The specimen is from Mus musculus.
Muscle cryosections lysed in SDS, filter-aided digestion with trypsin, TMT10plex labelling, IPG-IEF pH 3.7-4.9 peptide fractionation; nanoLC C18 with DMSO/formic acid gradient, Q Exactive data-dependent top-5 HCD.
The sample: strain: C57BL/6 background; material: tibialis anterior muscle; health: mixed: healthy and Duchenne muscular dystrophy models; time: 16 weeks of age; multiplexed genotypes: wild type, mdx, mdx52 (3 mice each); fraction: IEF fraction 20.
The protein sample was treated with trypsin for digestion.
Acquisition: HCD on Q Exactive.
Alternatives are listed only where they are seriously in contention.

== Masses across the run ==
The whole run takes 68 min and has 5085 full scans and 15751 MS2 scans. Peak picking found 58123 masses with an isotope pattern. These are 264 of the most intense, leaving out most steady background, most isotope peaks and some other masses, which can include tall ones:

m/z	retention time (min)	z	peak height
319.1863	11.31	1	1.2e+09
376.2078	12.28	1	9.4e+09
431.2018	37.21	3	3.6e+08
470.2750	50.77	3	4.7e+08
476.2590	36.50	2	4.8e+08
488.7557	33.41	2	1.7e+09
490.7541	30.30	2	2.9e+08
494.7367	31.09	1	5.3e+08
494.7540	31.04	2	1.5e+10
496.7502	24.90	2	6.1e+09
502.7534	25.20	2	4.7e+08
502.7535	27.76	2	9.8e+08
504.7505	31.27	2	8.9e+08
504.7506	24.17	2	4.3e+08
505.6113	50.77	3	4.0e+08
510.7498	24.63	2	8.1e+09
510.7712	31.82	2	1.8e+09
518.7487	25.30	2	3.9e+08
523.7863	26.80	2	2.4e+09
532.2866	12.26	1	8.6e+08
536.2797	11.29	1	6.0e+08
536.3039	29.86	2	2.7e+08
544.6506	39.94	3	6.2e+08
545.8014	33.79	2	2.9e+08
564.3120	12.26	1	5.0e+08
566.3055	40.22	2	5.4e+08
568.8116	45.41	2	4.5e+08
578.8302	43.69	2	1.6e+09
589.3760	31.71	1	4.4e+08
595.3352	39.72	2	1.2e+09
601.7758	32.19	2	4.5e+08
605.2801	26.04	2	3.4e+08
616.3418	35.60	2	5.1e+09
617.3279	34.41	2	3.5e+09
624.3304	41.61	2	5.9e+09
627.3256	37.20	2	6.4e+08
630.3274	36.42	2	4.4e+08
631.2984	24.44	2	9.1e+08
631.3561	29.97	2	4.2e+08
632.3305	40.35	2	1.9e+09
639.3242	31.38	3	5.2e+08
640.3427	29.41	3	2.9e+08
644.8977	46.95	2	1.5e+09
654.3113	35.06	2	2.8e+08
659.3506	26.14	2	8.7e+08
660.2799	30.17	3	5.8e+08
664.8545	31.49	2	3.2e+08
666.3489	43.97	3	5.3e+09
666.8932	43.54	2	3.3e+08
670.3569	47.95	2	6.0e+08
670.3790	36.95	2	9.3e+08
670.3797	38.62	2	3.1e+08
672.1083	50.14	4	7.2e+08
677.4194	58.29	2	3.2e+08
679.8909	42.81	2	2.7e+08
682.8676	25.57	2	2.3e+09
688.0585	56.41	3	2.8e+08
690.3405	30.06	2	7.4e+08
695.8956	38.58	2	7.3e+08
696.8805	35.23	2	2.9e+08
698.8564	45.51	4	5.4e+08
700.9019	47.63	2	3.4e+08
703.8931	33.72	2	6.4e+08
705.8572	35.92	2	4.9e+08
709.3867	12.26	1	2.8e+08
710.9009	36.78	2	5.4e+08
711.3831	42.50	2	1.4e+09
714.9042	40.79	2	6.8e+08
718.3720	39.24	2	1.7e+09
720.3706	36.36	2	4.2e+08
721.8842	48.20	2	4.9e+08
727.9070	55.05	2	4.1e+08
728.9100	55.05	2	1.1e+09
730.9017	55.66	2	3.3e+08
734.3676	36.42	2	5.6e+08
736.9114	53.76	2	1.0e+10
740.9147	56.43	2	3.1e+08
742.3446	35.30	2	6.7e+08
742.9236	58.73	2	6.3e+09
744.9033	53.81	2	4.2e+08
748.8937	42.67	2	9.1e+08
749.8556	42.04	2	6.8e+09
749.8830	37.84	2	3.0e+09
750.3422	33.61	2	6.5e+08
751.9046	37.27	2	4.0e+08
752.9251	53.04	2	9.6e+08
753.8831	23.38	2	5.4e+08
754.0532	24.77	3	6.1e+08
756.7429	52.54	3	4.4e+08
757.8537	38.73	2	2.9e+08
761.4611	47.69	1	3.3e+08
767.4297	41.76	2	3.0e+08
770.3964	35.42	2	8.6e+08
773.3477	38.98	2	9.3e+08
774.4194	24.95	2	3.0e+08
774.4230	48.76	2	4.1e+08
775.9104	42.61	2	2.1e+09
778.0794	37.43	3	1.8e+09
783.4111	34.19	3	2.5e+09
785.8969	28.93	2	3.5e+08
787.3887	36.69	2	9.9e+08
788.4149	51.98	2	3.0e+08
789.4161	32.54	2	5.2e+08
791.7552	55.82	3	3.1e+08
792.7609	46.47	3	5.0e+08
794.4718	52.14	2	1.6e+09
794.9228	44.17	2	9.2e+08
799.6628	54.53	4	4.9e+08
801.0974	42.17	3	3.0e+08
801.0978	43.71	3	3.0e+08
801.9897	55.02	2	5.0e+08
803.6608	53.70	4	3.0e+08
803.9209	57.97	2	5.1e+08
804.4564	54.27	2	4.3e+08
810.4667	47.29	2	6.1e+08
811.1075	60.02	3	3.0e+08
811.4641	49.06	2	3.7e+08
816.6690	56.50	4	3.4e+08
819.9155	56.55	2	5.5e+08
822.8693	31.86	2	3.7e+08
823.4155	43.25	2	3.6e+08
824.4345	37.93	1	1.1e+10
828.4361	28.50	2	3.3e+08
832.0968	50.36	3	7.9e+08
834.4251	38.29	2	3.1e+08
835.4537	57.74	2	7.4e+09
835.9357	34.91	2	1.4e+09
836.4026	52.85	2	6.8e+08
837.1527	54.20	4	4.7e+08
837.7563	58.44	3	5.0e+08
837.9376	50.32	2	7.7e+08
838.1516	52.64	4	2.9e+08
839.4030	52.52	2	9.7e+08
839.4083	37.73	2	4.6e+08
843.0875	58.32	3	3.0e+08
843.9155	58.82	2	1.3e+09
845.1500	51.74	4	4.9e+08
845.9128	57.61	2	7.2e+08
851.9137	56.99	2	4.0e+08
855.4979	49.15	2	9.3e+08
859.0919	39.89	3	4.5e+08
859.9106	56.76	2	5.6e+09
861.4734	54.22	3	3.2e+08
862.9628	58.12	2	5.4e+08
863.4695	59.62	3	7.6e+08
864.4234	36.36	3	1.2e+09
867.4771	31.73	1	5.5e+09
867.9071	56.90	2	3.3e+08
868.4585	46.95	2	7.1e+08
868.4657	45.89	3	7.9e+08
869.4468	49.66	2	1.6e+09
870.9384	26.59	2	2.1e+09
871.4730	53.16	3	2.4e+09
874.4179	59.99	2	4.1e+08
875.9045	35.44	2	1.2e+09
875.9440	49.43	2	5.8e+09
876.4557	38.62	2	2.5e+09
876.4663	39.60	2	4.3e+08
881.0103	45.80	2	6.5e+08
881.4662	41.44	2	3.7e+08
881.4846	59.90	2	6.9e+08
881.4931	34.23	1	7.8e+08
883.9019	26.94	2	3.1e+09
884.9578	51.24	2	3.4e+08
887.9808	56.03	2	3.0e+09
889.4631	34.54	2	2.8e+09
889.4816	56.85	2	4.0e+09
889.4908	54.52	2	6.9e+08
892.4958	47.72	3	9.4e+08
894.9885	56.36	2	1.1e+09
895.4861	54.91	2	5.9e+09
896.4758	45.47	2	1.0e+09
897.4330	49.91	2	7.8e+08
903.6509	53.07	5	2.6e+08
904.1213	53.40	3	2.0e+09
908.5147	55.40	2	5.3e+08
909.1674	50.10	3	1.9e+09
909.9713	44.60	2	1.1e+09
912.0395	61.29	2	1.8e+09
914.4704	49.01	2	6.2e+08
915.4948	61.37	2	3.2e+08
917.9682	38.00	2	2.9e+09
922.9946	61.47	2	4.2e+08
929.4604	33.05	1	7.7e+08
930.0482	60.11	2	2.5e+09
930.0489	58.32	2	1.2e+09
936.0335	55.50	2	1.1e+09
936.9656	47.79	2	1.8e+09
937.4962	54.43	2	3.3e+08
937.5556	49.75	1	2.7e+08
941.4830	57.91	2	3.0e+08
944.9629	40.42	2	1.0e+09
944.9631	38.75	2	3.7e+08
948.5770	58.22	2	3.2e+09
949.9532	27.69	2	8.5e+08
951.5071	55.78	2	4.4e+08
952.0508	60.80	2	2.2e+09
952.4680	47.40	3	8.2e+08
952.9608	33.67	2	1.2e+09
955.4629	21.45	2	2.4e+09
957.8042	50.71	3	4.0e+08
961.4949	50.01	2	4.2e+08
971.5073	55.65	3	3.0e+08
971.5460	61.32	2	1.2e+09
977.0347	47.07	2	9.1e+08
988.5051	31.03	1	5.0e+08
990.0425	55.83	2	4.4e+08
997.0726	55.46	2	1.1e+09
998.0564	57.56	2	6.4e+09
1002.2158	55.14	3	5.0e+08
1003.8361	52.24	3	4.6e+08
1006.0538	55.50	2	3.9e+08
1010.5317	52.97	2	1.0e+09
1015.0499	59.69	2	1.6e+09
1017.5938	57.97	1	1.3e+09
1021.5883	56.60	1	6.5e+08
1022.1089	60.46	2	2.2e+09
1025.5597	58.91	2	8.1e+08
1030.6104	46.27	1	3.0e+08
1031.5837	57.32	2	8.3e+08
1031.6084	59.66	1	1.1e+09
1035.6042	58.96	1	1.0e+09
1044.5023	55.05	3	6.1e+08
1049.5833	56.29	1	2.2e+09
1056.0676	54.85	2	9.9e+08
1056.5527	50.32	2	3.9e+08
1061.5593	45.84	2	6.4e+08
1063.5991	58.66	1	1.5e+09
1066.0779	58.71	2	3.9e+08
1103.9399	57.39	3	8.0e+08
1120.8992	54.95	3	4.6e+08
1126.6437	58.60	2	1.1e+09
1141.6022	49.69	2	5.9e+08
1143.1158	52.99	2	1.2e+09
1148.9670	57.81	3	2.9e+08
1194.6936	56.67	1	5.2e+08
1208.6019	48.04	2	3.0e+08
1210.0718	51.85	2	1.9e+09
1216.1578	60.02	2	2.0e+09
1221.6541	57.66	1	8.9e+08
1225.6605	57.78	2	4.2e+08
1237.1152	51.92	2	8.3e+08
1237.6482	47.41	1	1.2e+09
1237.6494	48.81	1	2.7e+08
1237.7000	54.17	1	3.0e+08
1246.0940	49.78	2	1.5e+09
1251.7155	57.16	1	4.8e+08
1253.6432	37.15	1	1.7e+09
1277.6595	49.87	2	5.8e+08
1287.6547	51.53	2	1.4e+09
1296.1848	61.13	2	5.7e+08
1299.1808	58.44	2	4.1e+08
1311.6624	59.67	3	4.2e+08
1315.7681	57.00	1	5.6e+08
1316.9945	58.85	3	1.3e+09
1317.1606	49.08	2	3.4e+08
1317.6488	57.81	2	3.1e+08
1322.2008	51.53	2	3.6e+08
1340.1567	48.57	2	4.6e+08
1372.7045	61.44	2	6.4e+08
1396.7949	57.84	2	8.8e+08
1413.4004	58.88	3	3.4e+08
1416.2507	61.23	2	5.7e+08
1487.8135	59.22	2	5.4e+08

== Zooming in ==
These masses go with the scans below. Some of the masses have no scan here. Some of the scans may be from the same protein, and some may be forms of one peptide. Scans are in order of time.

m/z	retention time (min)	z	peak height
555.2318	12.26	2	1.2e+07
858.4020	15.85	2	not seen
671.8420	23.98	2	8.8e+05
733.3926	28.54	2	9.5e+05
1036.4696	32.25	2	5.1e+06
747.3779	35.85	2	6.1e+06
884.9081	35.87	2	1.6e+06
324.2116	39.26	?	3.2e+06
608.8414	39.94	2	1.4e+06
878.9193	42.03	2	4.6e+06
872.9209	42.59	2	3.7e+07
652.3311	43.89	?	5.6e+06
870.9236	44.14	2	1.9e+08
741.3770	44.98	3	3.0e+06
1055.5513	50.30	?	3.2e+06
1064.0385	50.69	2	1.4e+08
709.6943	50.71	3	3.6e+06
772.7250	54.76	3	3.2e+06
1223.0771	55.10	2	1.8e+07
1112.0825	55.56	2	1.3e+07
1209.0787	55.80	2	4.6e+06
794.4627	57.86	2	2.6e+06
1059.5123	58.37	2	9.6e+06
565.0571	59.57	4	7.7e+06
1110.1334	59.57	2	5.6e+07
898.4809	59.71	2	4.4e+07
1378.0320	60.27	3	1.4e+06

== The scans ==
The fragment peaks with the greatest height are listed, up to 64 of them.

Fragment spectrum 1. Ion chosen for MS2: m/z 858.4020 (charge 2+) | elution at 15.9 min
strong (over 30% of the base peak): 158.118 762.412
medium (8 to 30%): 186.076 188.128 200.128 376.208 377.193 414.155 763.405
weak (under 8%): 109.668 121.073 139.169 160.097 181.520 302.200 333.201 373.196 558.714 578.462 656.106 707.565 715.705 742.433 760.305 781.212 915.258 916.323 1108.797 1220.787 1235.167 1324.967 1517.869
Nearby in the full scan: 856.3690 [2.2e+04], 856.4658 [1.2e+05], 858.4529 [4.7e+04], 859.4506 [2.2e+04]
ID: unknown

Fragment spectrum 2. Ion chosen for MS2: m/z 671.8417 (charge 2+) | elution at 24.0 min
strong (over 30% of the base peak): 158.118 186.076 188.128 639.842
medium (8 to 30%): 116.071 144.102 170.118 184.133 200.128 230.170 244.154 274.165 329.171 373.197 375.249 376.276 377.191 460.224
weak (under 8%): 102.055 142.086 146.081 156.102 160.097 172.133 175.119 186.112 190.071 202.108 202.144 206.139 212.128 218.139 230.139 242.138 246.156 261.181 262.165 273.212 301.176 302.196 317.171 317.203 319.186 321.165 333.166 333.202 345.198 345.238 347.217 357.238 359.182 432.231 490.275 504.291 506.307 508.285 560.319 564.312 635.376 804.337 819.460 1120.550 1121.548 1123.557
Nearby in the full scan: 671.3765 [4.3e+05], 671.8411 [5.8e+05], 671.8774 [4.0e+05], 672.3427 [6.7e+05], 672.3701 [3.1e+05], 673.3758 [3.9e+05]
ID: no confident match

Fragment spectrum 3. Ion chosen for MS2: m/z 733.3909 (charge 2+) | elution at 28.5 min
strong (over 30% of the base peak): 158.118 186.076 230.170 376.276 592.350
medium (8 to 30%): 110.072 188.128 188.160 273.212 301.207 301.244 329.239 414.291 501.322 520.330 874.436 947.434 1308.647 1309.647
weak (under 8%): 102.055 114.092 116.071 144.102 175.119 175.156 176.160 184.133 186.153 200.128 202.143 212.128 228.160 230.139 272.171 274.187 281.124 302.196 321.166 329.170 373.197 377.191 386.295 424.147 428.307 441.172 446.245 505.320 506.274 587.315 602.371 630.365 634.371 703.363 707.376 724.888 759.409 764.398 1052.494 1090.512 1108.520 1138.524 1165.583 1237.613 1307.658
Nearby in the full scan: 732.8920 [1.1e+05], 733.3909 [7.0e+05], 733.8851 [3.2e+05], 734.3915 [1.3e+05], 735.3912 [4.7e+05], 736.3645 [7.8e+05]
ID: [+229.1629]-ALSEEDSEK[+229.1629]
Reliability: very high
Matched peaks: {"imm. E": 102.055, "cleaved tag": 230.170, "a(1)": 273.212, "b(1)": 301.207, "y(1)": 376.276, "a(2)": 386.295, "b(2)": 414.291, "b(3)": 501.322, "y(2)": 505.320, "y(3)": 592.350, "a(4)": 602.371, "b(4)": 630.365, "y(4)": 707.376, "b(5)": 759.409, "b(6)": 874.436, "y(7)": 1052.494, "b(8)": 1090.512, "y(8)": 1165.583}

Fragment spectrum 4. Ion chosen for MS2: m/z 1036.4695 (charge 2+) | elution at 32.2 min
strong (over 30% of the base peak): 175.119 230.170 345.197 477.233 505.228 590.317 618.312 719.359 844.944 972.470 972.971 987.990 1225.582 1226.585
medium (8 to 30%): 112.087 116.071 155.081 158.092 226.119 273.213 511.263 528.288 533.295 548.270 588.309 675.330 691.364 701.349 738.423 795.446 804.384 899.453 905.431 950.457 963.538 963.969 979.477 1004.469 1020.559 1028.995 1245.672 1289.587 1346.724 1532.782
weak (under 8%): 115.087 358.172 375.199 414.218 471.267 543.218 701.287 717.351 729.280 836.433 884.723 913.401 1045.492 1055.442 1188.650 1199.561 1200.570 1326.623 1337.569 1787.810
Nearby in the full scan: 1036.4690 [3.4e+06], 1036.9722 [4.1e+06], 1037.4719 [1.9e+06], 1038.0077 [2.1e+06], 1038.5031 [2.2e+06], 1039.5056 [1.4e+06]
ID: [+229.1629]-DC[+57.0215]LTPM[+15.9949]GM[+15.9949]TSENVAER
Reliability: very high
Matched peaks: {"imm. R-NH3": 112.087, "y(1)-NH3": 158.092, "y(1)": 175.119, "cleaved tag": 230.170, "b(1)": 345.197, "y(3)-NH3": 358.172, "y(3)": 375.199, "a(2)": 477.233, "b(2)": 505.228, "y(5)": 588.309, "a(3)": 590.317, "b(3)": 618.312, "a(4)": 691.364, "b(4)-H2O": 701.349, "y(6)": 717.351, "b(4)": 719.359, "y(7)": 804.384, "b(6)-CH4SO": 899.453, "y(8)": 905.431, "p-CH4SO++": 1004.469, "y(10)-CH4SO": 1045.492, "y(12)-CH4SO": 1289.587, "b(10)-H2O": 1337.569}

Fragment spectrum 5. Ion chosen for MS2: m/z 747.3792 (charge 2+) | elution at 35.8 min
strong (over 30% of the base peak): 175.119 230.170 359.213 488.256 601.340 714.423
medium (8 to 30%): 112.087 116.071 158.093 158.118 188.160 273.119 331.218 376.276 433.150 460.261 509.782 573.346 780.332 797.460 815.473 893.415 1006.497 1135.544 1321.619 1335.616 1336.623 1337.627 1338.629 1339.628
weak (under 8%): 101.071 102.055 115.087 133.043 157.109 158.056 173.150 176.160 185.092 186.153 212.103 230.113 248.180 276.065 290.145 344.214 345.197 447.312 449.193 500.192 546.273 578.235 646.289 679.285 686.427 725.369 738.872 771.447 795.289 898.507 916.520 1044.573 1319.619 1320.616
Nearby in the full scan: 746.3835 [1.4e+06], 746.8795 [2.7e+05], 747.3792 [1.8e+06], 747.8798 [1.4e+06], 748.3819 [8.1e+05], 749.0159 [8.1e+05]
ID: [+229.1629]-EELLTTQC[+57.0215]DR
Reliability: very high
Matched peaks: {"imm. Q": 101.071, "imm. E": 102.055, "imm. R-NH3": 112.087, "imm. C(cam)": 133.043, "y(1)-H2O": 157.109, "y(1)-NH3": 158.093, "y(1)": 175.119, "TQ-H2O internal": 212.103, "TQ internal": 230.113, "cleaved tag": 230.170, "y(2)-NH3": 273.119, "C[+57.0215]D internal": 276.065, "y(2)": 290.145, "a(1)": 331.218, "b(1)": 359.213, "y(3)-NH3": 433.150, "a(2)": 460.261, "b(2)": 488.256, "a(3)": 573.346, "y(4)": 578.235, "b(3)": 601.340, "y(5)": 679.285, "a(4)": 686.427, "b(4)": 714.423, "y(6)": 780.332, "b(5)-H2O": 797.460, "b(5)": 815.473, "y(7)": 893.415, "b(6)-H2O": 898.507, "b(6)": 916.520, "y(8)": 1006.497, "b(7)": 1044.573, "y(9)": 1135.544}

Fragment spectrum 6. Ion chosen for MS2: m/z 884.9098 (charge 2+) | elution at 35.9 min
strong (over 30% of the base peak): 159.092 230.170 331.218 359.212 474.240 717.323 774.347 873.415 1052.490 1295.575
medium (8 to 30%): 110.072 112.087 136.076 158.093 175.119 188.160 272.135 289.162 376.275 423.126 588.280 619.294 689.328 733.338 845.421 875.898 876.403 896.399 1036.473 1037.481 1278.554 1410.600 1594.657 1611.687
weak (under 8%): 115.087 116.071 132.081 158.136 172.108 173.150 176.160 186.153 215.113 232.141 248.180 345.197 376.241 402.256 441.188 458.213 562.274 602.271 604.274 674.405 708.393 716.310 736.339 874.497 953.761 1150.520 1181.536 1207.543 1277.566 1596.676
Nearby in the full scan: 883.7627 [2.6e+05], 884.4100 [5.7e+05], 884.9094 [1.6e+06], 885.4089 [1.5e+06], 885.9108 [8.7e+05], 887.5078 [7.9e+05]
ID: [+229.1629]-EDNEGVYNGSWGGR
Reliability: very high
Matched peaks: {"imm. R-NH3": 112.087, "imm. Y": 136.076, "y(1)-NH3": 158.093, "imm. W": 159.092, "y(1)": 175.119, "y(2)-NH3": 215.113, "cleaved tag": 230.170, "y(2)": 232.141, "y(3)-NH3": 272.135, "y(3)": 289.162, "a(1)": 331.218, "b(1)": 359.212, "y(4)-NH3": 458.213, "b(2)": 474.240, "y(5)": 562.274, "b(3)": 588.280, "y(6)-NH3": 602.271, "y(6)": 619.294, "a(4)": 689.328, "y(7)-NH3": 716.310, "b(4)": 717.323, "y(7)": 733.338, "b(5)": 774.347, "a(6)": 845.421, "b(6)": 873.415, "p-H2O++": 875.898, "p-H2O++ iso1": 876.403, "y(8)": 896.399, "b(7)": 1036.473, "b(7) iso1": 1037.481, "y(10)": 1052.490, "b(8)": 1150.520, "y(11)": 1181.536, "b(9)": 1207.543, "y(12)-NH3": 1278.554, "y(12)": 1295.575, "y(13)": 1410.600}

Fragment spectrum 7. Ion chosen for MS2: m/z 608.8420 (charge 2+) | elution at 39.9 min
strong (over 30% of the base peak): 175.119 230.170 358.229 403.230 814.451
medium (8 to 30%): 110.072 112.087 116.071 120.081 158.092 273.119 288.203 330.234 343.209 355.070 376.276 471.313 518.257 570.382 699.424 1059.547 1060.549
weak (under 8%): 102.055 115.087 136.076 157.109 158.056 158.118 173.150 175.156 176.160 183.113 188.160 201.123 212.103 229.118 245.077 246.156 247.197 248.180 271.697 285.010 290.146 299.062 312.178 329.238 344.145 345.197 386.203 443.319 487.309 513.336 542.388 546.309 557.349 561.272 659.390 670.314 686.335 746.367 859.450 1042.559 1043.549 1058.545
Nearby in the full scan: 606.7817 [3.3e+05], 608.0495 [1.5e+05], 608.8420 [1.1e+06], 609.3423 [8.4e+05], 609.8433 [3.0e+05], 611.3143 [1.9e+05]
ID: [+229.1629]-QLVEDLDR
Reliability: very high
Matched peaks: {"imm. E": 102.055, "imm. R-NH3": 112.087, "y(1)-H2O": 157.109, "y(1)-NH3": 158.092, "y(1)": 175.119, "VE-CO internal": 201.123, "VE internal": 229.118, "cleaved tag": 230.170, "ED internal": 245.077, "y(2)-NH3": 273.119, "y(2)": 290.146, "a(1)": 330.234, "VED internal": 344.145, "b(1)": 358.229, "y(3)-NH3": 386.203, "y(3)": 403.230, "a(2)": 443.319, "b(2)": 471.313, "y(4)": 518.257, "a(3)": 542.388, "b(3)": 570.382, "b(4)": 699.424, "y(6)": 746.367, "b(5)": 814.451, "y(7)": 859.450, "b(7)": 1042.559}

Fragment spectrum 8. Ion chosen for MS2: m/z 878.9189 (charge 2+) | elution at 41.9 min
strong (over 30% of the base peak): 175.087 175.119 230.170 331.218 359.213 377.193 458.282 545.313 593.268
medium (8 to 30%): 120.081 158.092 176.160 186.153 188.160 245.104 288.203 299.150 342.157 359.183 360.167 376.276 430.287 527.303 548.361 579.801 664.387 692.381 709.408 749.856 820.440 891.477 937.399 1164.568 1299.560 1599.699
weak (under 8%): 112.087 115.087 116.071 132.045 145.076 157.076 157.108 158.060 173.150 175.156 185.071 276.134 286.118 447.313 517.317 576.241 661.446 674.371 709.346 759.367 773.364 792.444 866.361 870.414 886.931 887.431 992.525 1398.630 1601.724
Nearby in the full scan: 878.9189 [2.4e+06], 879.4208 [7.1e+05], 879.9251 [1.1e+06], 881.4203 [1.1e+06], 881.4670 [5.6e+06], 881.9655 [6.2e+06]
ID: [+229.1629]-EVSFQATGDSEW[+15.9949]R
Reliability: high
Matched peaks: {"imm. R-NH3": 112.087, "imm. F": 120.081, "y(1)-H2O": 157.108, "y(1)-NH3": 158.092, "y(1)": 175.119, "cleaved tag": 230.170, "FQ internal": 276.134, "a(1)": 331.218, "y(2)-H2O": 359.183, "b(1)": 359.213, "y(2)-NH3": 360.167, "y(2)": 377.193, "a(2)": 430.287, "b(2)": 458.282, "a(3)": 517.317, "b(3)-H2O": 527.303, "b(3)": 545.313, "y(4)-NH3": 576.241, "y(4)": 593.268, "a(4)": 664.387, "b(4)-H2O": 674.371, "b(4)": 692.381, "a(5)": 792.444, "b(5)": 820.440, "y(7)": 866.361, "p-NH3++": 870.414, "b(6)": 891.477, "y(8)": 937.399, "b(7)": 992.525, "b(9)": 1164.568, "y(11)": 1299.560, "y(12)": 1398.630}

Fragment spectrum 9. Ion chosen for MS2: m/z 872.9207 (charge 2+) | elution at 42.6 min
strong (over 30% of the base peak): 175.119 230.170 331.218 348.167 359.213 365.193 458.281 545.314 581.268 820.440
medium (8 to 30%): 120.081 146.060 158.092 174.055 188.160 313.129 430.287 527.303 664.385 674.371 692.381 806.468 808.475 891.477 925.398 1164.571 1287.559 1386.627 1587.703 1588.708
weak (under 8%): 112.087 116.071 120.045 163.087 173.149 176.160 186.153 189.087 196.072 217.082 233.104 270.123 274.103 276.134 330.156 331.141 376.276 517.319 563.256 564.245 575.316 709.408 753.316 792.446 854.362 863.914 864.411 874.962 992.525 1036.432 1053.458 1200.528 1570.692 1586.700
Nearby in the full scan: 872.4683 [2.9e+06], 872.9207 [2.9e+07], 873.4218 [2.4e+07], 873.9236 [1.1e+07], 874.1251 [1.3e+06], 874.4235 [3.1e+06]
Against scan 8, this peptide measures about 12.00 Da lighter. Recurring here: that scan's b(2), b(3), b(4), b(5), b(6), b(7), b(9) and y(1). Shifted by that mass: that scan's y(2) to 365.193, y(4) to 581.268, y(7) to 854.362, y(8) to 925.398, y(11) to 1287.559.
ID: [+229.1629]-EVSFQATGDSEW[+3.9949]R
Reliability: high
Matched peaks: {"imm. R-NH3": 112.087, "imm. F": 120.081, "y(1)-NH3": 158.092, "y(1)": 175.119, "SE-CO internal": 189.087, "SE internal": 217.082, "cleaved tag": 230.170, "TGD internal": 274.103, "FQ internal": 276.134, "a(1)": 331.218, "y(2)-NH3": 348.167, "b(1)": 359.213, "y(2)": 365.193, "a(2)": 430.287, "b(2)": 458.281, "a(3)": 517.319, "b(3)-H2O": 527.303, "b(3)": 545.314, "y(4)-H2O": 563.256, "y(4)-NH3": 564.245, "y(4)": 581.268, "a(4)": 664.385, "b(4)-H2O": 674.371, "b(4)": 692.381, "y(6)": 753.316, "a(5)": 792.446, "b(5)": 820.440, "y(7)": 854.362, "p-H2O++": 863.914, "p-NH3++": 864.411, "b(6)": 891.477, "y(8)": 925.398, "b(7)": 992.525, "y(9)-NH3": 1036.432, "y(9)": 1053.458, "b(9)": 1164.571, "y(10)": 1200.528, "y(11)": 1287.559, "y(12)": 1386.627}

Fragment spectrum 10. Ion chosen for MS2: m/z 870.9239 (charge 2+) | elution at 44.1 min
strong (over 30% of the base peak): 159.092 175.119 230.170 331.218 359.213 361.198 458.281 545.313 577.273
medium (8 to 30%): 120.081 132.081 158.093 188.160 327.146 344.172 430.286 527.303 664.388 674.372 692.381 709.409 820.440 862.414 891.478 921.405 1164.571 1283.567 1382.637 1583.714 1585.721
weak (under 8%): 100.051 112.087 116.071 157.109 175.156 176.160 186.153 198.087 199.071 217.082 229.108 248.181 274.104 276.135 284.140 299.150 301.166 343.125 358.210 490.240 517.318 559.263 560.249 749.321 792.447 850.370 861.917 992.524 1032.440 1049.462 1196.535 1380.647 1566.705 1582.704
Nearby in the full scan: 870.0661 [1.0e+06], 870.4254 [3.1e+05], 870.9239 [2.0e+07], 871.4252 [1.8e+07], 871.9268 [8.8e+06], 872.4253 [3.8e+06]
Relative to scan 9, the neutral mass is about 3.99 Da lighter. The peaks in common include that scan's b(2), b(3), b(4), b(5), b(6), b(7), b(9) and y(1). Moved by the same mass: that scan's y(2) to 361.198, y(4) to 577.273, y(6) to 749.321, y(7) to 850.370, y(8) to 921.405.
ID: [+229.1629]-EVSFQATGDSEWR
Reliability: very high
Matched peaks: {"imm. R-NH3": 112.087, "imm. F": 120.081, "y(1)-H2O": 157.109, "y(1)-NH3": 158.093, "imm. W": 159.092, "y(1)": 175.119, "SE-H2O internal": 199.071, "SE internal": 217.082, "cleaved tag": 230.170, "TGD internal": 274.104, "FQ internal": 276.135, "a(1)": 331.218, "y(2)-NH3": 344.172, "b(1)": 359.213, "y(2)": 361.198, "a(2)": 430.286, "b(2)": 458.281, "y(3)": 490.240, "a(3)": 517.318, "b(3)-H2O": 527.303, "b(3)": 545.313, "y(4)-H2O": 559.263, "y(4)-NH3": 560.249, "y(4)": 577.273, "a(4)": 664.388, "b(4)-H2O": 674.372, "b(4)": 692.381, "y(6)": 749.321, "a(5)": 792.447, "b(5)": 820.440, "y(7)": 850.370, "p-H2O++": 861.917, "p-NH3++": 862.414, "b(6)": 891.478, "y(8)": 921.405, "b(7)": 992.524, "y(9)-NH3": 1032.440, "y(9)": 1049.462, "b(9)": 1164.571, "y(10)": 1196.535, "y(11)": 1283.567, "b(11)": 1380.647, "y(12)": 1382.637}

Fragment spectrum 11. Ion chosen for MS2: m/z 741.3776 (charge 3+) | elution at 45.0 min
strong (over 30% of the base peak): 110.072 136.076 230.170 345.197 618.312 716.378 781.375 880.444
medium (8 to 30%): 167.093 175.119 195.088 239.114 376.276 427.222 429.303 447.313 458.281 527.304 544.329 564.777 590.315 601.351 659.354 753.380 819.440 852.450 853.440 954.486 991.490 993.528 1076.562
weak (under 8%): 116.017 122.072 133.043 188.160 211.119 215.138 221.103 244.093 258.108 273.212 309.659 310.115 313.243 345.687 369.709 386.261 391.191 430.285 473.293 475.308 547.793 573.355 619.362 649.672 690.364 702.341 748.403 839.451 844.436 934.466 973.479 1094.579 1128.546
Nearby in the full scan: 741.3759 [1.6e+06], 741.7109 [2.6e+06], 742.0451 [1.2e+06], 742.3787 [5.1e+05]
ID: [+229.1629]-N[+0.9840]IC[+57.0215]YVITHGDAK[+229.1629]DQE
Reliability: very high
Matched peaks: {"imm. H": 110.072, "imm. C(cam)": 133.043, "imm. Y": 136.076, "HG-CO internal": 167.093, "HG internal": 195.088, "TH-CO internal": 211.119, "IT internal": 215.138, "TH-H2O internal": 221.103, "cleaved tag": 230.170, "TH internal": 239.114, "DQ internal": 244.093, "y(2)-H2O": 258.108, "HGD internal": 310.115, "b(1)": 345.197, "AK[+229.1629] internal": 429.303, "a(2)": 430.285, "b(2)": 458.281, "K[+229.1629]D internal": 473.293, "DAK[+229.1629] internal": 544.329, "y(8)++": 564.777, "a(3)": 590.315, "K[+229.1629]DQ internal": 601.351, "b(3)": 618.312, "DAK[+229.1629]D internal": 659.354, "b(10)++": 702.341, "y(4)": 748.403, "a(4)": 753.380, "b(4)": 781.375, "y(5)": 819.440, "a(5)": 852.450, "b(5)": 880.444, "y(6)": 934.466, "y(7)-H2O": 973.479, "y(7)": 991.490, "b(6)": 993.528, "b(7)-H2O": 1076.562, "b(7)": 1094.579, "y(8)": 1128.546}

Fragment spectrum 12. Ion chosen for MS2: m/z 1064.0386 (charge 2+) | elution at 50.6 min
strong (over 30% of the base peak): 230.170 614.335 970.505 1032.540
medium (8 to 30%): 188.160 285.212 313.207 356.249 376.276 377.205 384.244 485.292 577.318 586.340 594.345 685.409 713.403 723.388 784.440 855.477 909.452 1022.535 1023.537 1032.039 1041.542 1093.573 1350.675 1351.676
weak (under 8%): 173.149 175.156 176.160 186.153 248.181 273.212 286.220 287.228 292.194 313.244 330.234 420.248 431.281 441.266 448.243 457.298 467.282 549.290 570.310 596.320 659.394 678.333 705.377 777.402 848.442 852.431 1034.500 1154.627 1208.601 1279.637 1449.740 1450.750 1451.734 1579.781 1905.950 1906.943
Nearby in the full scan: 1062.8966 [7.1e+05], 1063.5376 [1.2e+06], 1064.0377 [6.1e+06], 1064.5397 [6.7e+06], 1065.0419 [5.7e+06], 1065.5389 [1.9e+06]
ID: [+229.1629]-M[+15.9949]ATEVAADALGEEW[+31.9898]K[+229.1629]
Reliability: high
Matched peaks: {"cleaved tag": 230.170, "y(1)": 376.276, "b(1)": 377.205, "b(2)-CH4SO": 384.244, "a(2)": 420.248, "b(2)": 448.243, "b(3)-CH4SO": 485.292, "b(3)": 549.290, "y(2)-NH3": 577.318, "y(2)": 594.345, "b(4)-CH4SO": 614.335, "b(4)": 678.333, "y(3)-H2O": 705.377, "b(5)-CH4SO": 713.403, "y(3)": 723.388, "b(5)": 777.402, "b(6)-CH4SO": 784.440, "b(6)": 848.442, "y(4)": 852.431, "b(7)-CH4SO": 855.477, "y(5)": 909.452, "b(8)-CH4SO": 970.505, "y(6)": 1022.535, "p-CH4SO++": 1032.039, "p-CH4SO++ iso1": 1032.540, "b(8)": 1034.500, "b(9)-CH4SO": 1041.542, "y(7)": 1093.573, "b(10)-CH4SO": 1154.627, "y(8)": 1208.601, "y(9)": 1279.637, "y(10)": 1350.675, "y(10) iso1": 1351.676, "y(11)": 1449.740, "y(11) iso1": 1450.750}

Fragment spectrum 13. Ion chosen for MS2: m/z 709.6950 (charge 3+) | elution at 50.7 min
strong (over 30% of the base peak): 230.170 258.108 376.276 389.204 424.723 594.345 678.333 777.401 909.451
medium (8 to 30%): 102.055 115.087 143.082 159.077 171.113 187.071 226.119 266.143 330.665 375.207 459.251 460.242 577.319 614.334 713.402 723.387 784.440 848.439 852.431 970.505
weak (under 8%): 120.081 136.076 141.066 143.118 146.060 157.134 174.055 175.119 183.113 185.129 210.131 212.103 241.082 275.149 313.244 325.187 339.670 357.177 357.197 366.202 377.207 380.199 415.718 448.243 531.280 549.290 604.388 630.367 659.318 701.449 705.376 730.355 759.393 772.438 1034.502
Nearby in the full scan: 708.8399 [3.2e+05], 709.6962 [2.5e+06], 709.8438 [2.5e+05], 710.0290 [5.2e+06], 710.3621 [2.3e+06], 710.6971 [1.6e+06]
The same neutral mass as scan 12, at another charge and at about the same time. Shared peaks include scan 12's b(5), b(6), b(8), y(1), y(2), y(3), y(4) and y(5).
ID: [+229.1629]-M[+15.9949]ATEVAADALGEEW[+31.9898]K[+229.1629]
Reliability: high
Matched peaks: {"imm. E": 102.055, "AA-CO internal": 115.087, "AA internal": 143.082, "VA-CO internal": 143.118, "AL-CO internal": 157.134, "AD-CO internal": 159.077, "VA internal": 171.113, "AL internal": 185.129, "AD internal": 187.071, "cleaved tag": 230.170, "AAD internal": 258.108, "VAAD internal": 357.177, "y(1)": 376.276, "b(1)": 377.207, "b(2)": 448.243, "b(3)-H2O": 531.280, "b(3)": 549.290, "y(2)-NH3": 577.319, "y(2)": 594.345, "b(4)-CH4SO": 614.334, "b(4)": 678.333, "y(3)-H2O": 705.376, "b(5)-CH4SO": 713.402, "y(3)": 723.387, "b(5)-H2O": 759.393, "b(5)": 777.401, "b(6)-CH4SO": 784.440, "b(6)": 848.439, "y(4)": 852.431, "y(5)": 909.451, "b(8)-CH4SO": 970.505, "b(8)": 1034.502}

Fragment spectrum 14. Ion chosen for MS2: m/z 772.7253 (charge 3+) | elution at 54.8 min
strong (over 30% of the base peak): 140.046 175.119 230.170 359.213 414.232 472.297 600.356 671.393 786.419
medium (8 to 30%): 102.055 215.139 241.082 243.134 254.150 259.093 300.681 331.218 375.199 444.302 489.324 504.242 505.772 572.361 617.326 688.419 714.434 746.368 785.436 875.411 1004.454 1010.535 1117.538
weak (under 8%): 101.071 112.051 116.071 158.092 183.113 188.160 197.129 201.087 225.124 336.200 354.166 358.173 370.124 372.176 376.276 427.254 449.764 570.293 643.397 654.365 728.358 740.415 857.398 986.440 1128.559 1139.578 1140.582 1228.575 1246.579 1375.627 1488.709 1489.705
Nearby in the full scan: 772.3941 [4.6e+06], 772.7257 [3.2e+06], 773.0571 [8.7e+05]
ID: [+229.1629]-ENQARIEELEEELEAER
Reliability: very high
Matched peaks: {"imm. Q": 101.071, "imm. E": 102.055, "y(1)-NH3": 158.092, "y(1)": 175.119, "cleaved tag": 230.170, "a(1)": 331.218, "IEE-H2O internal": 354.166, "y(3)-NH3": 358.173, "b(1)": 359.213, "IEE internal": 372.176, "y(3)": 375.199, "y(4)": 504.242, "y(5)": 617.326, "y(6)-H2O": 728.358, "y(6)": 746.368, "y(7)-H2O": 857.398, "y(7)": 875.411, "y(8)-H2O": 986.440, "y(8)": 1004.454, "y(9)": 1117.538, "y(10)-H2O": 1228.575, "y(10)": 1246.579, "y(11)": 1375.627, "y(12)": 1488.709, "y(12) iso1": 1489.705}

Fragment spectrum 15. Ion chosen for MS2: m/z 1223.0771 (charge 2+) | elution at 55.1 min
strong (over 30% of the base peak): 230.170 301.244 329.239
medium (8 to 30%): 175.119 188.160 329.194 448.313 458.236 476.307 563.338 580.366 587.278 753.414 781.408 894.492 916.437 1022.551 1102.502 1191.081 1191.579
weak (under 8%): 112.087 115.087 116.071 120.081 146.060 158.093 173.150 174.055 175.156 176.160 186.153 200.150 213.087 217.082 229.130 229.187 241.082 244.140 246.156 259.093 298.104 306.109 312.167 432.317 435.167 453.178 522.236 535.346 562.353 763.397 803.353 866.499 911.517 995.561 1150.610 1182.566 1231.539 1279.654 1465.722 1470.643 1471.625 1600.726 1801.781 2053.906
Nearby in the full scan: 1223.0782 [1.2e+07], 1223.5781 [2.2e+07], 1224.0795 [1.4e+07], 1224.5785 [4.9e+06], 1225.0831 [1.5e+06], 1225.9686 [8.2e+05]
ID: [+229.1629]-VFSW[+31.9898]LQQEGELSEEEM[+15.9949]AR
Reliability: high
Matched peaks: {"imm. R-NH3": 112.087, "imm. F": 120.081, "y(1)-NH3": 158.093, "y(1)": 175.119, "SE internal": 217.082, "y(2)-NH3": 229.130, "cleaved tag": 230.170, "EE-H2O internal": 241.082, "y(2)": 246.156, "EE internal": 259.093, "a(1)": 301.244, "SW[+31.9898] internal": 306.109, "y(3)-CH4SO": 329.194, "b(1)": 329.239, "FSW[+31.9898]-H2O internal": 435.167, "a(2)": 448.313, "FSW[+31.9898] internal": 453.178, "y(4)-CH4SO": 458.236, "b(2)": 476.307, "y(4)": 522.236, "a(3)": 535.346, "b(3)": 563.338, "y(5)-CH4SO": 587.278, "a(4)": 753.414, "b(4)-H2O": 763.397, "b(4)": 781.408, "y(7)-CH4SO": 803.353, "a(5)": 866.499, "b(5)": 894.492, "y(8)-CH4SO": 916.437, "b(6)": 1022.551, "y(10)-CH4SO": 1102.502, "b(7)": 1150.610, "p-CH4SO++": 1191.081, "p-CH4SO++ iso1": 1191.579, "y(11)-CH4SO": 1231.539, "b(8)": 1279.654, "b(10)": 1465.722}

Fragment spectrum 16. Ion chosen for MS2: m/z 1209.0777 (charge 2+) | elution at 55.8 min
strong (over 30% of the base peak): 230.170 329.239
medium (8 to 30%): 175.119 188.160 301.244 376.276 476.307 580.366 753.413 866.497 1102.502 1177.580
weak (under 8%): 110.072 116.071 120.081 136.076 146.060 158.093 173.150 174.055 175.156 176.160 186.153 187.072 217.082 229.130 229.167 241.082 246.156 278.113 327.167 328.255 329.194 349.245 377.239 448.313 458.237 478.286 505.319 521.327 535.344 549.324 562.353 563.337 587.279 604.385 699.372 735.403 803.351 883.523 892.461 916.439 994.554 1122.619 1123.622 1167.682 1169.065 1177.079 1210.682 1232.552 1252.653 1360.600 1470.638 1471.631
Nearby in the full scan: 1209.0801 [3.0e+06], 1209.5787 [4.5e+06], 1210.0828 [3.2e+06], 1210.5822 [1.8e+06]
Against scan 15, the neutral mass is about 28.00 Da lighter. Shared peaks include scan 15's b(1), b(2), b(3), y(1) and y(2). Moved by the same mass: that scan's b(4) to 753.413, b(5) to 866.497, b(6) to 994.554, b(7) to 1122.619.
ID: [+229.1629]-VFSW[+3.9949]LQQEGELSEEEM[+15.9949]AR
Reliability: high
Matched peaks: {"imm. F": 120.081, "y(1)-NH3": 158.093, "y(1)": 175.119, "y(2)-NH3": 229.130, "cleaved tag": 230.170, "y(2)": 246.156, "a(1)": 301.244, "y(3)-CH4SO": 329.194, "b(1)": 329.239, "a(2)": 448.313, "y(4)-CH4SO": 458.237, "b(2)": 476.307, "a(3)": 535.344, "b(3)": 563.337, "y(5)-CH4SO": 587.279, "b(4)-H2O": 735.403, "b(4)": 753.413, "y(7)-CH4SO": 803.351, "b(5)": 866.497, "y(8)-CH4SO": 916.439, "b(6)": 994.554, "y(10)-CH4SO": 1102.502, "b(7)": 1122.619, "p-CH4SO++": 1177.079, "p-CH4SO++ iso1": 1177.580}

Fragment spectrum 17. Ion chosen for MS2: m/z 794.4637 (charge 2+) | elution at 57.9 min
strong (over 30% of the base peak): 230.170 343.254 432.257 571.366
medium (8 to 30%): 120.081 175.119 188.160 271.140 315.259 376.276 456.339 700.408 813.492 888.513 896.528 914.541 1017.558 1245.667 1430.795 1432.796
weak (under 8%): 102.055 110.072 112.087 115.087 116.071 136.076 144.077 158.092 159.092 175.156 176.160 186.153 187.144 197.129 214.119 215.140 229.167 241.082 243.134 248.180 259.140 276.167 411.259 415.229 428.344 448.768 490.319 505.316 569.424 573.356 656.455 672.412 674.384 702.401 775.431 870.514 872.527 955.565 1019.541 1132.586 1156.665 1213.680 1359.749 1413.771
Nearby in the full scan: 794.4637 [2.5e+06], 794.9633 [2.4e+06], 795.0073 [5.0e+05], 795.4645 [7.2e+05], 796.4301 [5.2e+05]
ID: [+229.1629]-LLDELTLEGVTR
Reliability: very high
Matched peaks: {"imm. E": 102.055, "imm. R-NH3": 112.087, "y(1)-NH3": 158.092, "y(1)": 175.119, "LT-CO internal": 187.144, "LT-H2O internal": 197.129, "LT internal": 215.140, "cleaved tag": 230.170, "EL internal": 243.134, "y(2)-NH3": 259.140, "y(2)": 276.167, "a(1)": 315.259, "b(1)": 343.254, "y(4)-NH3": 415.229, "a(2)": 428.344, "y(4)": 432.257, "b(2)": 456.339, "b(3)": 571.366, "a(4)": 672.412, "y(6)": 674.384, "b(4)": 700.408, "y(7)": 775.431, "b(5)": 813.492, "y(8)": 888.513, "b(6)-H2O": 896.528, "b(6)": 914.541, "y(9)": 1017.558, "y(10)": 1132.586, "b(8)": 1156.665, "b(9)": 1213.680, "y(11)": 1245.667}

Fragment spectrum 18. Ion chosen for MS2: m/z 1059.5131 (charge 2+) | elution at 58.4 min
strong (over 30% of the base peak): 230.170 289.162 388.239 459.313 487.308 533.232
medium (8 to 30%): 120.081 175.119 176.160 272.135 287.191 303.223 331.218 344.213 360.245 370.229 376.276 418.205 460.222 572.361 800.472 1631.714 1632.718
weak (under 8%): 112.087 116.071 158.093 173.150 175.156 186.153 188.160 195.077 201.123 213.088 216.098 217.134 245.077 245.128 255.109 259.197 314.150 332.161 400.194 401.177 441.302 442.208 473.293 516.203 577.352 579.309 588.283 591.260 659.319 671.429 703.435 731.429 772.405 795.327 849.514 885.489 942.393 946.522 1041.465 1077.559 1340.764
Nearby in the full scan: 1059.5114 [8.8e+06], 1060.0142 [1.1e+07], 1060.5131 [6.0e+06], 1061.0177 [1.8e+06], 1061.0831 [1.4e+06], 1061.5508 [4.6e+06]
ID: [+229.1629]-TGVPFSQMVFFDDENR
Reliability: very high
Matched peaks: {"imm. R-NH3": 112.087, "imm. F": 120.081, "y(1)-NH3": 158.093, "y(1)": 175.119, "SQ internal": 216.098, "PF-CO internal": 217.134, "cleaved tag": 230.170, "DE internal": 245.077, "PF internal": 245.128, "y(2)-NH3": 272.135, "y(2)": 289.162, "a(1)": 303.223, "PFS-H2O internal": 314.150, "b(1)": 331.218, "PFS internal": 332.161, "a(2)": 360.245, "b(2)-H2O": 370.229, "b(2)": 388.239, "y(3)-H2O": 400.194, "y(3)-NH3": 401.177, "y(3)": 418.205, "a(3)": 459.313, "PFSQ internal": 460.222, "b(3)": 487.308, "y(4)-NH3": 516.203, "y(4)": 533.232, "PFSQM internal": 591.260, "a(5)": 703.435, "b(5)": 731.429, "y(6)": 795.327, "y(7)": 942.393, "b(7)": 946.522, "y(8)": 1041.465, "b(8)": 1077.559, "y(13)": 1631.714, "y(13) iso1": 1632.718}

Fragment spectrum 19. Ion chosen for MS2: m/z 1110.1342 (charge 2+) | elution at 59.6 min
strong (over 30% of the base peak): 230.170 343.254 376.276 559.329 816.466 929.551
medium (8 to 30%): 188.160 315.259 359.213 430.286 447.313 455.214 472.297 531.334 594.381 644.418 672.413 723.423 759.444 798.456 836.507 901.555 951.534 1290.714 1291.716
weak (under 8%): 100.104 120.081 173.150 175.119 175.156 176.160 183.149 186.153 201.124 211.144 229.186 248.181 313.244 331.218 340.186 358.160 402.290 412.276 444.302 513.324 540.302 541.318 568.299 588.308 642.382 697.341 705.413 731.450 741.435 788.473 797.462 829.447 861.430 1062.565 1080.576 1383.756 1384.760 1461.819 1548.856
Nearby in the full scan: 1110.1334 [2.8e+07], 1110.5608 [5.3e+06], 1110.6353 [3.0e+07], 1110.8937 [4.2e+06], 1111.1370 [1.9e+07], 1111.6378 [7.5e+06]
ID: [+229.1629]-LSEISGIPLEDIEFAK[+229.1629]
Reliability: very high
Matched peaks: {"imm. F": 120.081, "IP-CO internal": 183.149, "IS internal": 201.124, "IP internal": 211.144, "cleaved tag": 230.170, "a(1)": 315.259, "PLE internal": 340.186, "b(1)": 343.254, "LED internal": 358.160, "y(1)": 376.276, "a(2)": 402.290, "b(2)-H2O": 412.276, "b(2)": 430.286, "y(2)": 447.313, "PLED internal": 455.214, "a(3)": 531.334, "b(3)-H2O": 541.318, "b(3)": 559.329, "PLEDI internal": 568.299, "y(3)": 594.381, "a(4)": 644.418, "b(4)": 672.413, "PLEDIE internal": 697.341, "y(4)-H2O": 705.413, "y(4)": 723.423, "a(5)": 731.450, "b(5)-H2O": 741.435, "b(5)": 759.444, "a(6)": 788.473, "b(6)-H2O": 798.456, "b(6)": 816.466, "y(5)": 836.507, "a(7)": 901.555, "b(7)": 929.551, "y(6)": 951.534, "y(7)-H2O": 1062.565, "y(7)": 1080.576, "y(9)": 1290.714, "y(9) iso1": 1291.716, "b(11)": 1383.756, "b(11) iso1": 1384.760}

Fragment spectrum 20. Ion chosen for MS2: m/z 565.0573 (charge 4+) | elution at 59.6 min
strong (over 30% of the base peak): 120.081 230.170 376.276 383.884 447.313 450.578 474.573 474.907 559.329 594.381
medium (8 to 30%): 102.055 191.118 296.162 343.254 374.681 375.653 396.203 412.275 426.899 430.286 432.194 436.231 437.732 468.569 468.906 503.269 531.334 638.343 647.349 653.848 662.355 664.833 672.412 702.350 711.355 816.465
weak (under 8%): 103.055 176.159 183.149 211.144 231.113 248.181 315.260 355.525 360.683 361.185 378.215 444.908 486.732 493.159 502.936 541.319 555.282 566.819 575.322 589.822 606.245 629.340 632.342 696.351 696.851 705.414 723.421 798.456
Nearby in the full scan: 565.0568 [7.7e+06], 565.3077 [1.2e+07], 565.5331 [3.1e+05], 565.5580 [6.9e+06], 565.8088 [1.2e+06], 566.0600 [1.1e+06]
Relative to scan 19, this peptide measures about 37.95 Da heavier. The peaks in common include that scan's b(1), b(2), b(3), b(4), b(6), y(1), y(2) and y(3).
ID: [+229.1629]-LSEISGIPLEDIEFAK[+229.1629] and a calcium ion in place of two protons (+37.947 Da), position not fixed by the fragments
Reliability: high
Matched peaks: {"imm. E": 102.055, "imm. F": 120.081, "IP-CO internal": 183.149, "IP internal": 211.144, "cleaved tag": 230.170, "a(1)": 315.260, "b(1)": 343.254, "y(1)": 376.276, "b(2)-H2O": 412.275, "b(2)": 430.286, "y(5)++": 437.732, "y(2)": 447.313, "y(6)-NH3++": 486.732, "a(3)": 531.334, "b(3)-H2O": 541.319, "b(3)": 559.329, "y(3)": 594.381, "y(9)++": 664.833, "b(4)": 672.412, "b(6)-H2O": 798.456, "b(6)": 816.465}

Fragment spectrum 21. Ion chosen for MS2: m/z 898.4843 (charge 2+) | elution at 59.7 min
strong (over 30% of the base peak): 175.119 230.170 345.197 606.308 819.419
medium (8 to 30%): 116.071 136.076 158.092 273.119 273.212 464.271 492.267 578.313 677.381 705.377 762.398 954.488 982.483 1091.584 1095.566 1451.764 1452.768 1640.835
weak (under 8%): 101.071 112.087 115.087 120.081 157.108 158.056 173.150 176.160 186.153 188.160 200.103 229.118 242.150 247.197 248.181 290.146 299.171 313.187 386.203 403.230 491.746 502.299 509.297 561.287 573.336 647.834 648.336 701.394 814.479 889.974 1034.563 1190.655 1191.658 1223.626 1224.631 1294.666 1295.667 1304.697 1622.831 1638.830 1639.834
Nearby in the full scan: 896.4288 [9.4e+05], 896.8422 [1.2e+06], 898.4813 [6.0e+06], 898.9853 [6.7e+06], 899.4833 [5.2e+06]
ID: [+229.1629]-DFNVGGYIQAVLDR
Reliability: very high
Matched peaks: {"imm. Q": 101.071, "imm. R-NH3": 112.087, "imm. F": 120.081, "imm. Y": 136.076, "y(1)-H2O": 157.108, "y(1)-NH3": 158.092, "y(1)": 175.119, "QA internal": 200.103, "LD internal": 229.118, "cleaved tag": 230.170, "IQ internal": 242.150, "y(2)-NH3": 273.119, "y(2)": 290.146, "QAV internal": 299.171, "IQA internal": 313.187, "b(1)": 345.197, "y(3)-NH3": 386.203, "y(3)": 403.230, "a(2)": 464.271, "b(2)": 492.267, "y(4)": 502.299, "y(5)": 573.336, "a(3)": 578.313, "b(3)": 606.308, "a(4)": 677.381, "y(6)": 701.394, "b(4)": 705.377, "b(5)": 762.398, "y(7)": 814.479, "b(6)": 819.419, "p-NH3++": 889.974, "a(7)": 954.488, "b(7)": 982.483, "y(9)": 1034.563, "y(10)": 1091.584, "b(8)": 1095.566, "y(11)": 1190.655, "y(11) iso1": 1191.658, "b(9)": 1223.626, "b(9) iso1": 1224.631, "b(10)": 1294.666, "b(10) iso1": 1295.667, "y(12)": 1304.697, "y(13)": 1451.764, "y(13) iso1": 1452.768}

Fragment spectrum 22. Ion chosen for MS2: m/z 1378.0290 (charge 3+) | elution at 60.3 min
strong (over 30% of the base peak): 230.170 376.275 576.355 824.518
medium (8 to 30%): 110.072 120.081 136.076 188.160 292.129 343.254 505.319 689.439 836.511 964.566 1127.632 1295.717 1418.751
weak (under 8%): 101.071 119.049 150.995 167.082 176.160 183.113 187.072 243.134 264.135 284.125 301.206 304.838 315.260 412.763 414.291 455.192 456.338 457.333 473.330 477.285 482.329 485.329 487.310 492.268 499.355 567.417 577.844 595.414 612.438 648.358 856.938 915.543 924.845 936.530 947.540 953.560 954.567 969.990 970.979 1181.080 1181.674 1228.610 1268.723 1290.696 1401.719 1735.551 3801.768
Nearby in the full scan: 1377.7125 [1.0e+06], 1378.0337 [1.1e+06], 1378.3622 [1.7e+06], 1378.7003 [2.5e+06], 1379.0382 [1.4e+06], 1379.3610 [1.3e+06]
ID: [+229.1629]-IRLPDEVENPGM[+15.9949]NSGM[+15.9949]LEEDLIQYYQFLAEK[+229.1629]
Reliability: very high
Matched peaks: {"imm. Q": 101.071, "imm. F": 120.081, "imm. Y": 136.076, "cleaved tag": 230.170, "LE internal": 243.134, "QY-CO internal": 264.135, "QY internal": 292.129, "a(1)": 315.260, "b(1)": 343.254, "y(1)": 376.275, "b(5)++": 412.763, "QYY internal": 455.192, "b(6)++": 477.285, "b(2)-NH3": 482.329, "y(2)-H2O": 487.310, "b(2)": 499.355, "y(2)": 505.319, "y(3)": 576.355, "b(3)-NH3": 595.414, "b(3)": 612.438, "b(9)++": 648.358, "y(4)": 689.439, "b(5)": 824.518, "y(5)": 836.511, "b(6)-NH3": 936.530, "y(6)-NH3": 947.540, "b(6)": 953.560, "b(6) iso1": 954.567, "y(6)": 964.566, "y(7)": 1127.632, "b(8)": 1181.674, "y(8)": 1290.696, "b(9)": 1295.717, "y(9)-NH3": 1401.719, "y(9)": 1418.751}

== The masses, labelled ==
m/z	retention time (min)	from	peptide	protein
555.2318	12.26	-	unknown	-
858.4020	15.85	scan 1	unknown	-
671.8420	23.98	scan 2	unknown	-
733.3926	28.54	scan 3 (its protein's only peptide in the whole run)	[+229.1629]-ALSEEDSEK[+229.1629]	Zhx2 (rests on one peptide)
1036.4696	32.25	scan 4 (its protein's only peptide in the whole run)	[+229.1629]-DC[+57.0215]LTPM[+15.9949]GM[+15.9949]TSENVAER	Acaa1a (rests on one peptide)
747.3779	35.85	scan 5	[+229.1629]-EELLTTQC[+57.0215]DR	Myl11
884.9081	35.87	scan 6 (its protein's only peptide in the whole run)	[+229.1629]-EDNEGVYNGSWGGR	Aldh7a1 (rests on one peptide)
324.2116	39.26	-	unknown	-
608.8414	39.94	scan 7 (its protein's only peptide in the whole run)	[+229.1629]-QLVEDLDR	Fgfr3 (or a close relative) (rests on one peptide)
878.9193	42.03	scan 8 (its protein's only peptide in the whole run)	[+229.1629]-EVSFQATGDSEW[+15.9949]R	C1qbp (rests on one peptide)
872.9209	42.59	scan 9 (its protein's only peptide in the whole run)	[+229.1629]-EVSFQATGDSEW[+3.9949]R	C1qbp (rests on one peptide)
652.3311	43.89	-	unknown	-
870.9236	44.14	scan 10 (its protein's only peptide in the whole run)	[+229.1629]-EVSFQATGDSEWR	C1qbp (rests on one peptide)
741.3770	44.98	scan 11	[+229.1629]-N[+0.9840]IC[+57.0215]YVITHGDAK[+229.1629]DQE	Myl11
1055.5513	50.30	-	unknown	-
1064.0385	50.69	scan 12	[+229.1629]-M[+15.9949]ATEVAADALGEEW[+31.9898]K[+229.1629]	Rps6
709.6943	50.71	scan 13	[+229.1629]-M[+15.9949]ATEVAADALGEEW[+31.9898]K[+229.1629]	Rps6
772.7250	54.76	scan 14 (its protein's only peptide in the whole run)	[+229.1629]-ENQARIEELEEELEAER	Myh6 (rests on one peptide)
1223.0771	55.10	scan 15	[+229.1629]-VFSW[+31.9898]LQQEGELSEEEM[+15.9949]AR	Gart
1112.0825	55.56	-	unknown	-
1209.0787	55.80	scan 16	[+229.1629]-VFSW[+3.9949]LQQEGELSEEEM[+15.9949]AR	Gart
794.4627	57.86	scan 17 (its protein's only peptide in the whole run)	[+229.1629]-LLDELTLEGVTR	Sirt2 (rests on one peptide)
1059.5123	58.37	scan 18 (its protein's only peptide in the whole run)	[+229.1629]-TGVPFSQMVFFDDENR	Mdp1 (rests on one peptide)
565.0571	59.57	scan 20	[+229.1629]-LSEISGIPLEDIEFAK[+229.1629] plus a calcium ion in place of two protons (+37.947 Da), site not determined	Usp47
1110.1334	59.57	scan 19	[+229.1629]-LSEISGIPLEDIEFAK[+229.1629]	Usp47
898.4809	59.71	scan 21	[+229.1629]-DFNVGGYIQAVLDR	Pygm
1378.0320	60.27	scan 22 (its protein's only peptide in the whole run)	[+229.1629]-IRLPDEVENPGM[+15.9949]NSGM[+15.9949]LEEDLIQYYQFLAEK[+229.1629]	Sel1l (rests on one peptide)

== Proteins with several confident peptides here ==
- Scans 5 and 11: 2 peptides of Myosin regulatory light chain 11 (Myl11, P97457). These scans cover residues 121-130 and 155-169 of its 169 residues.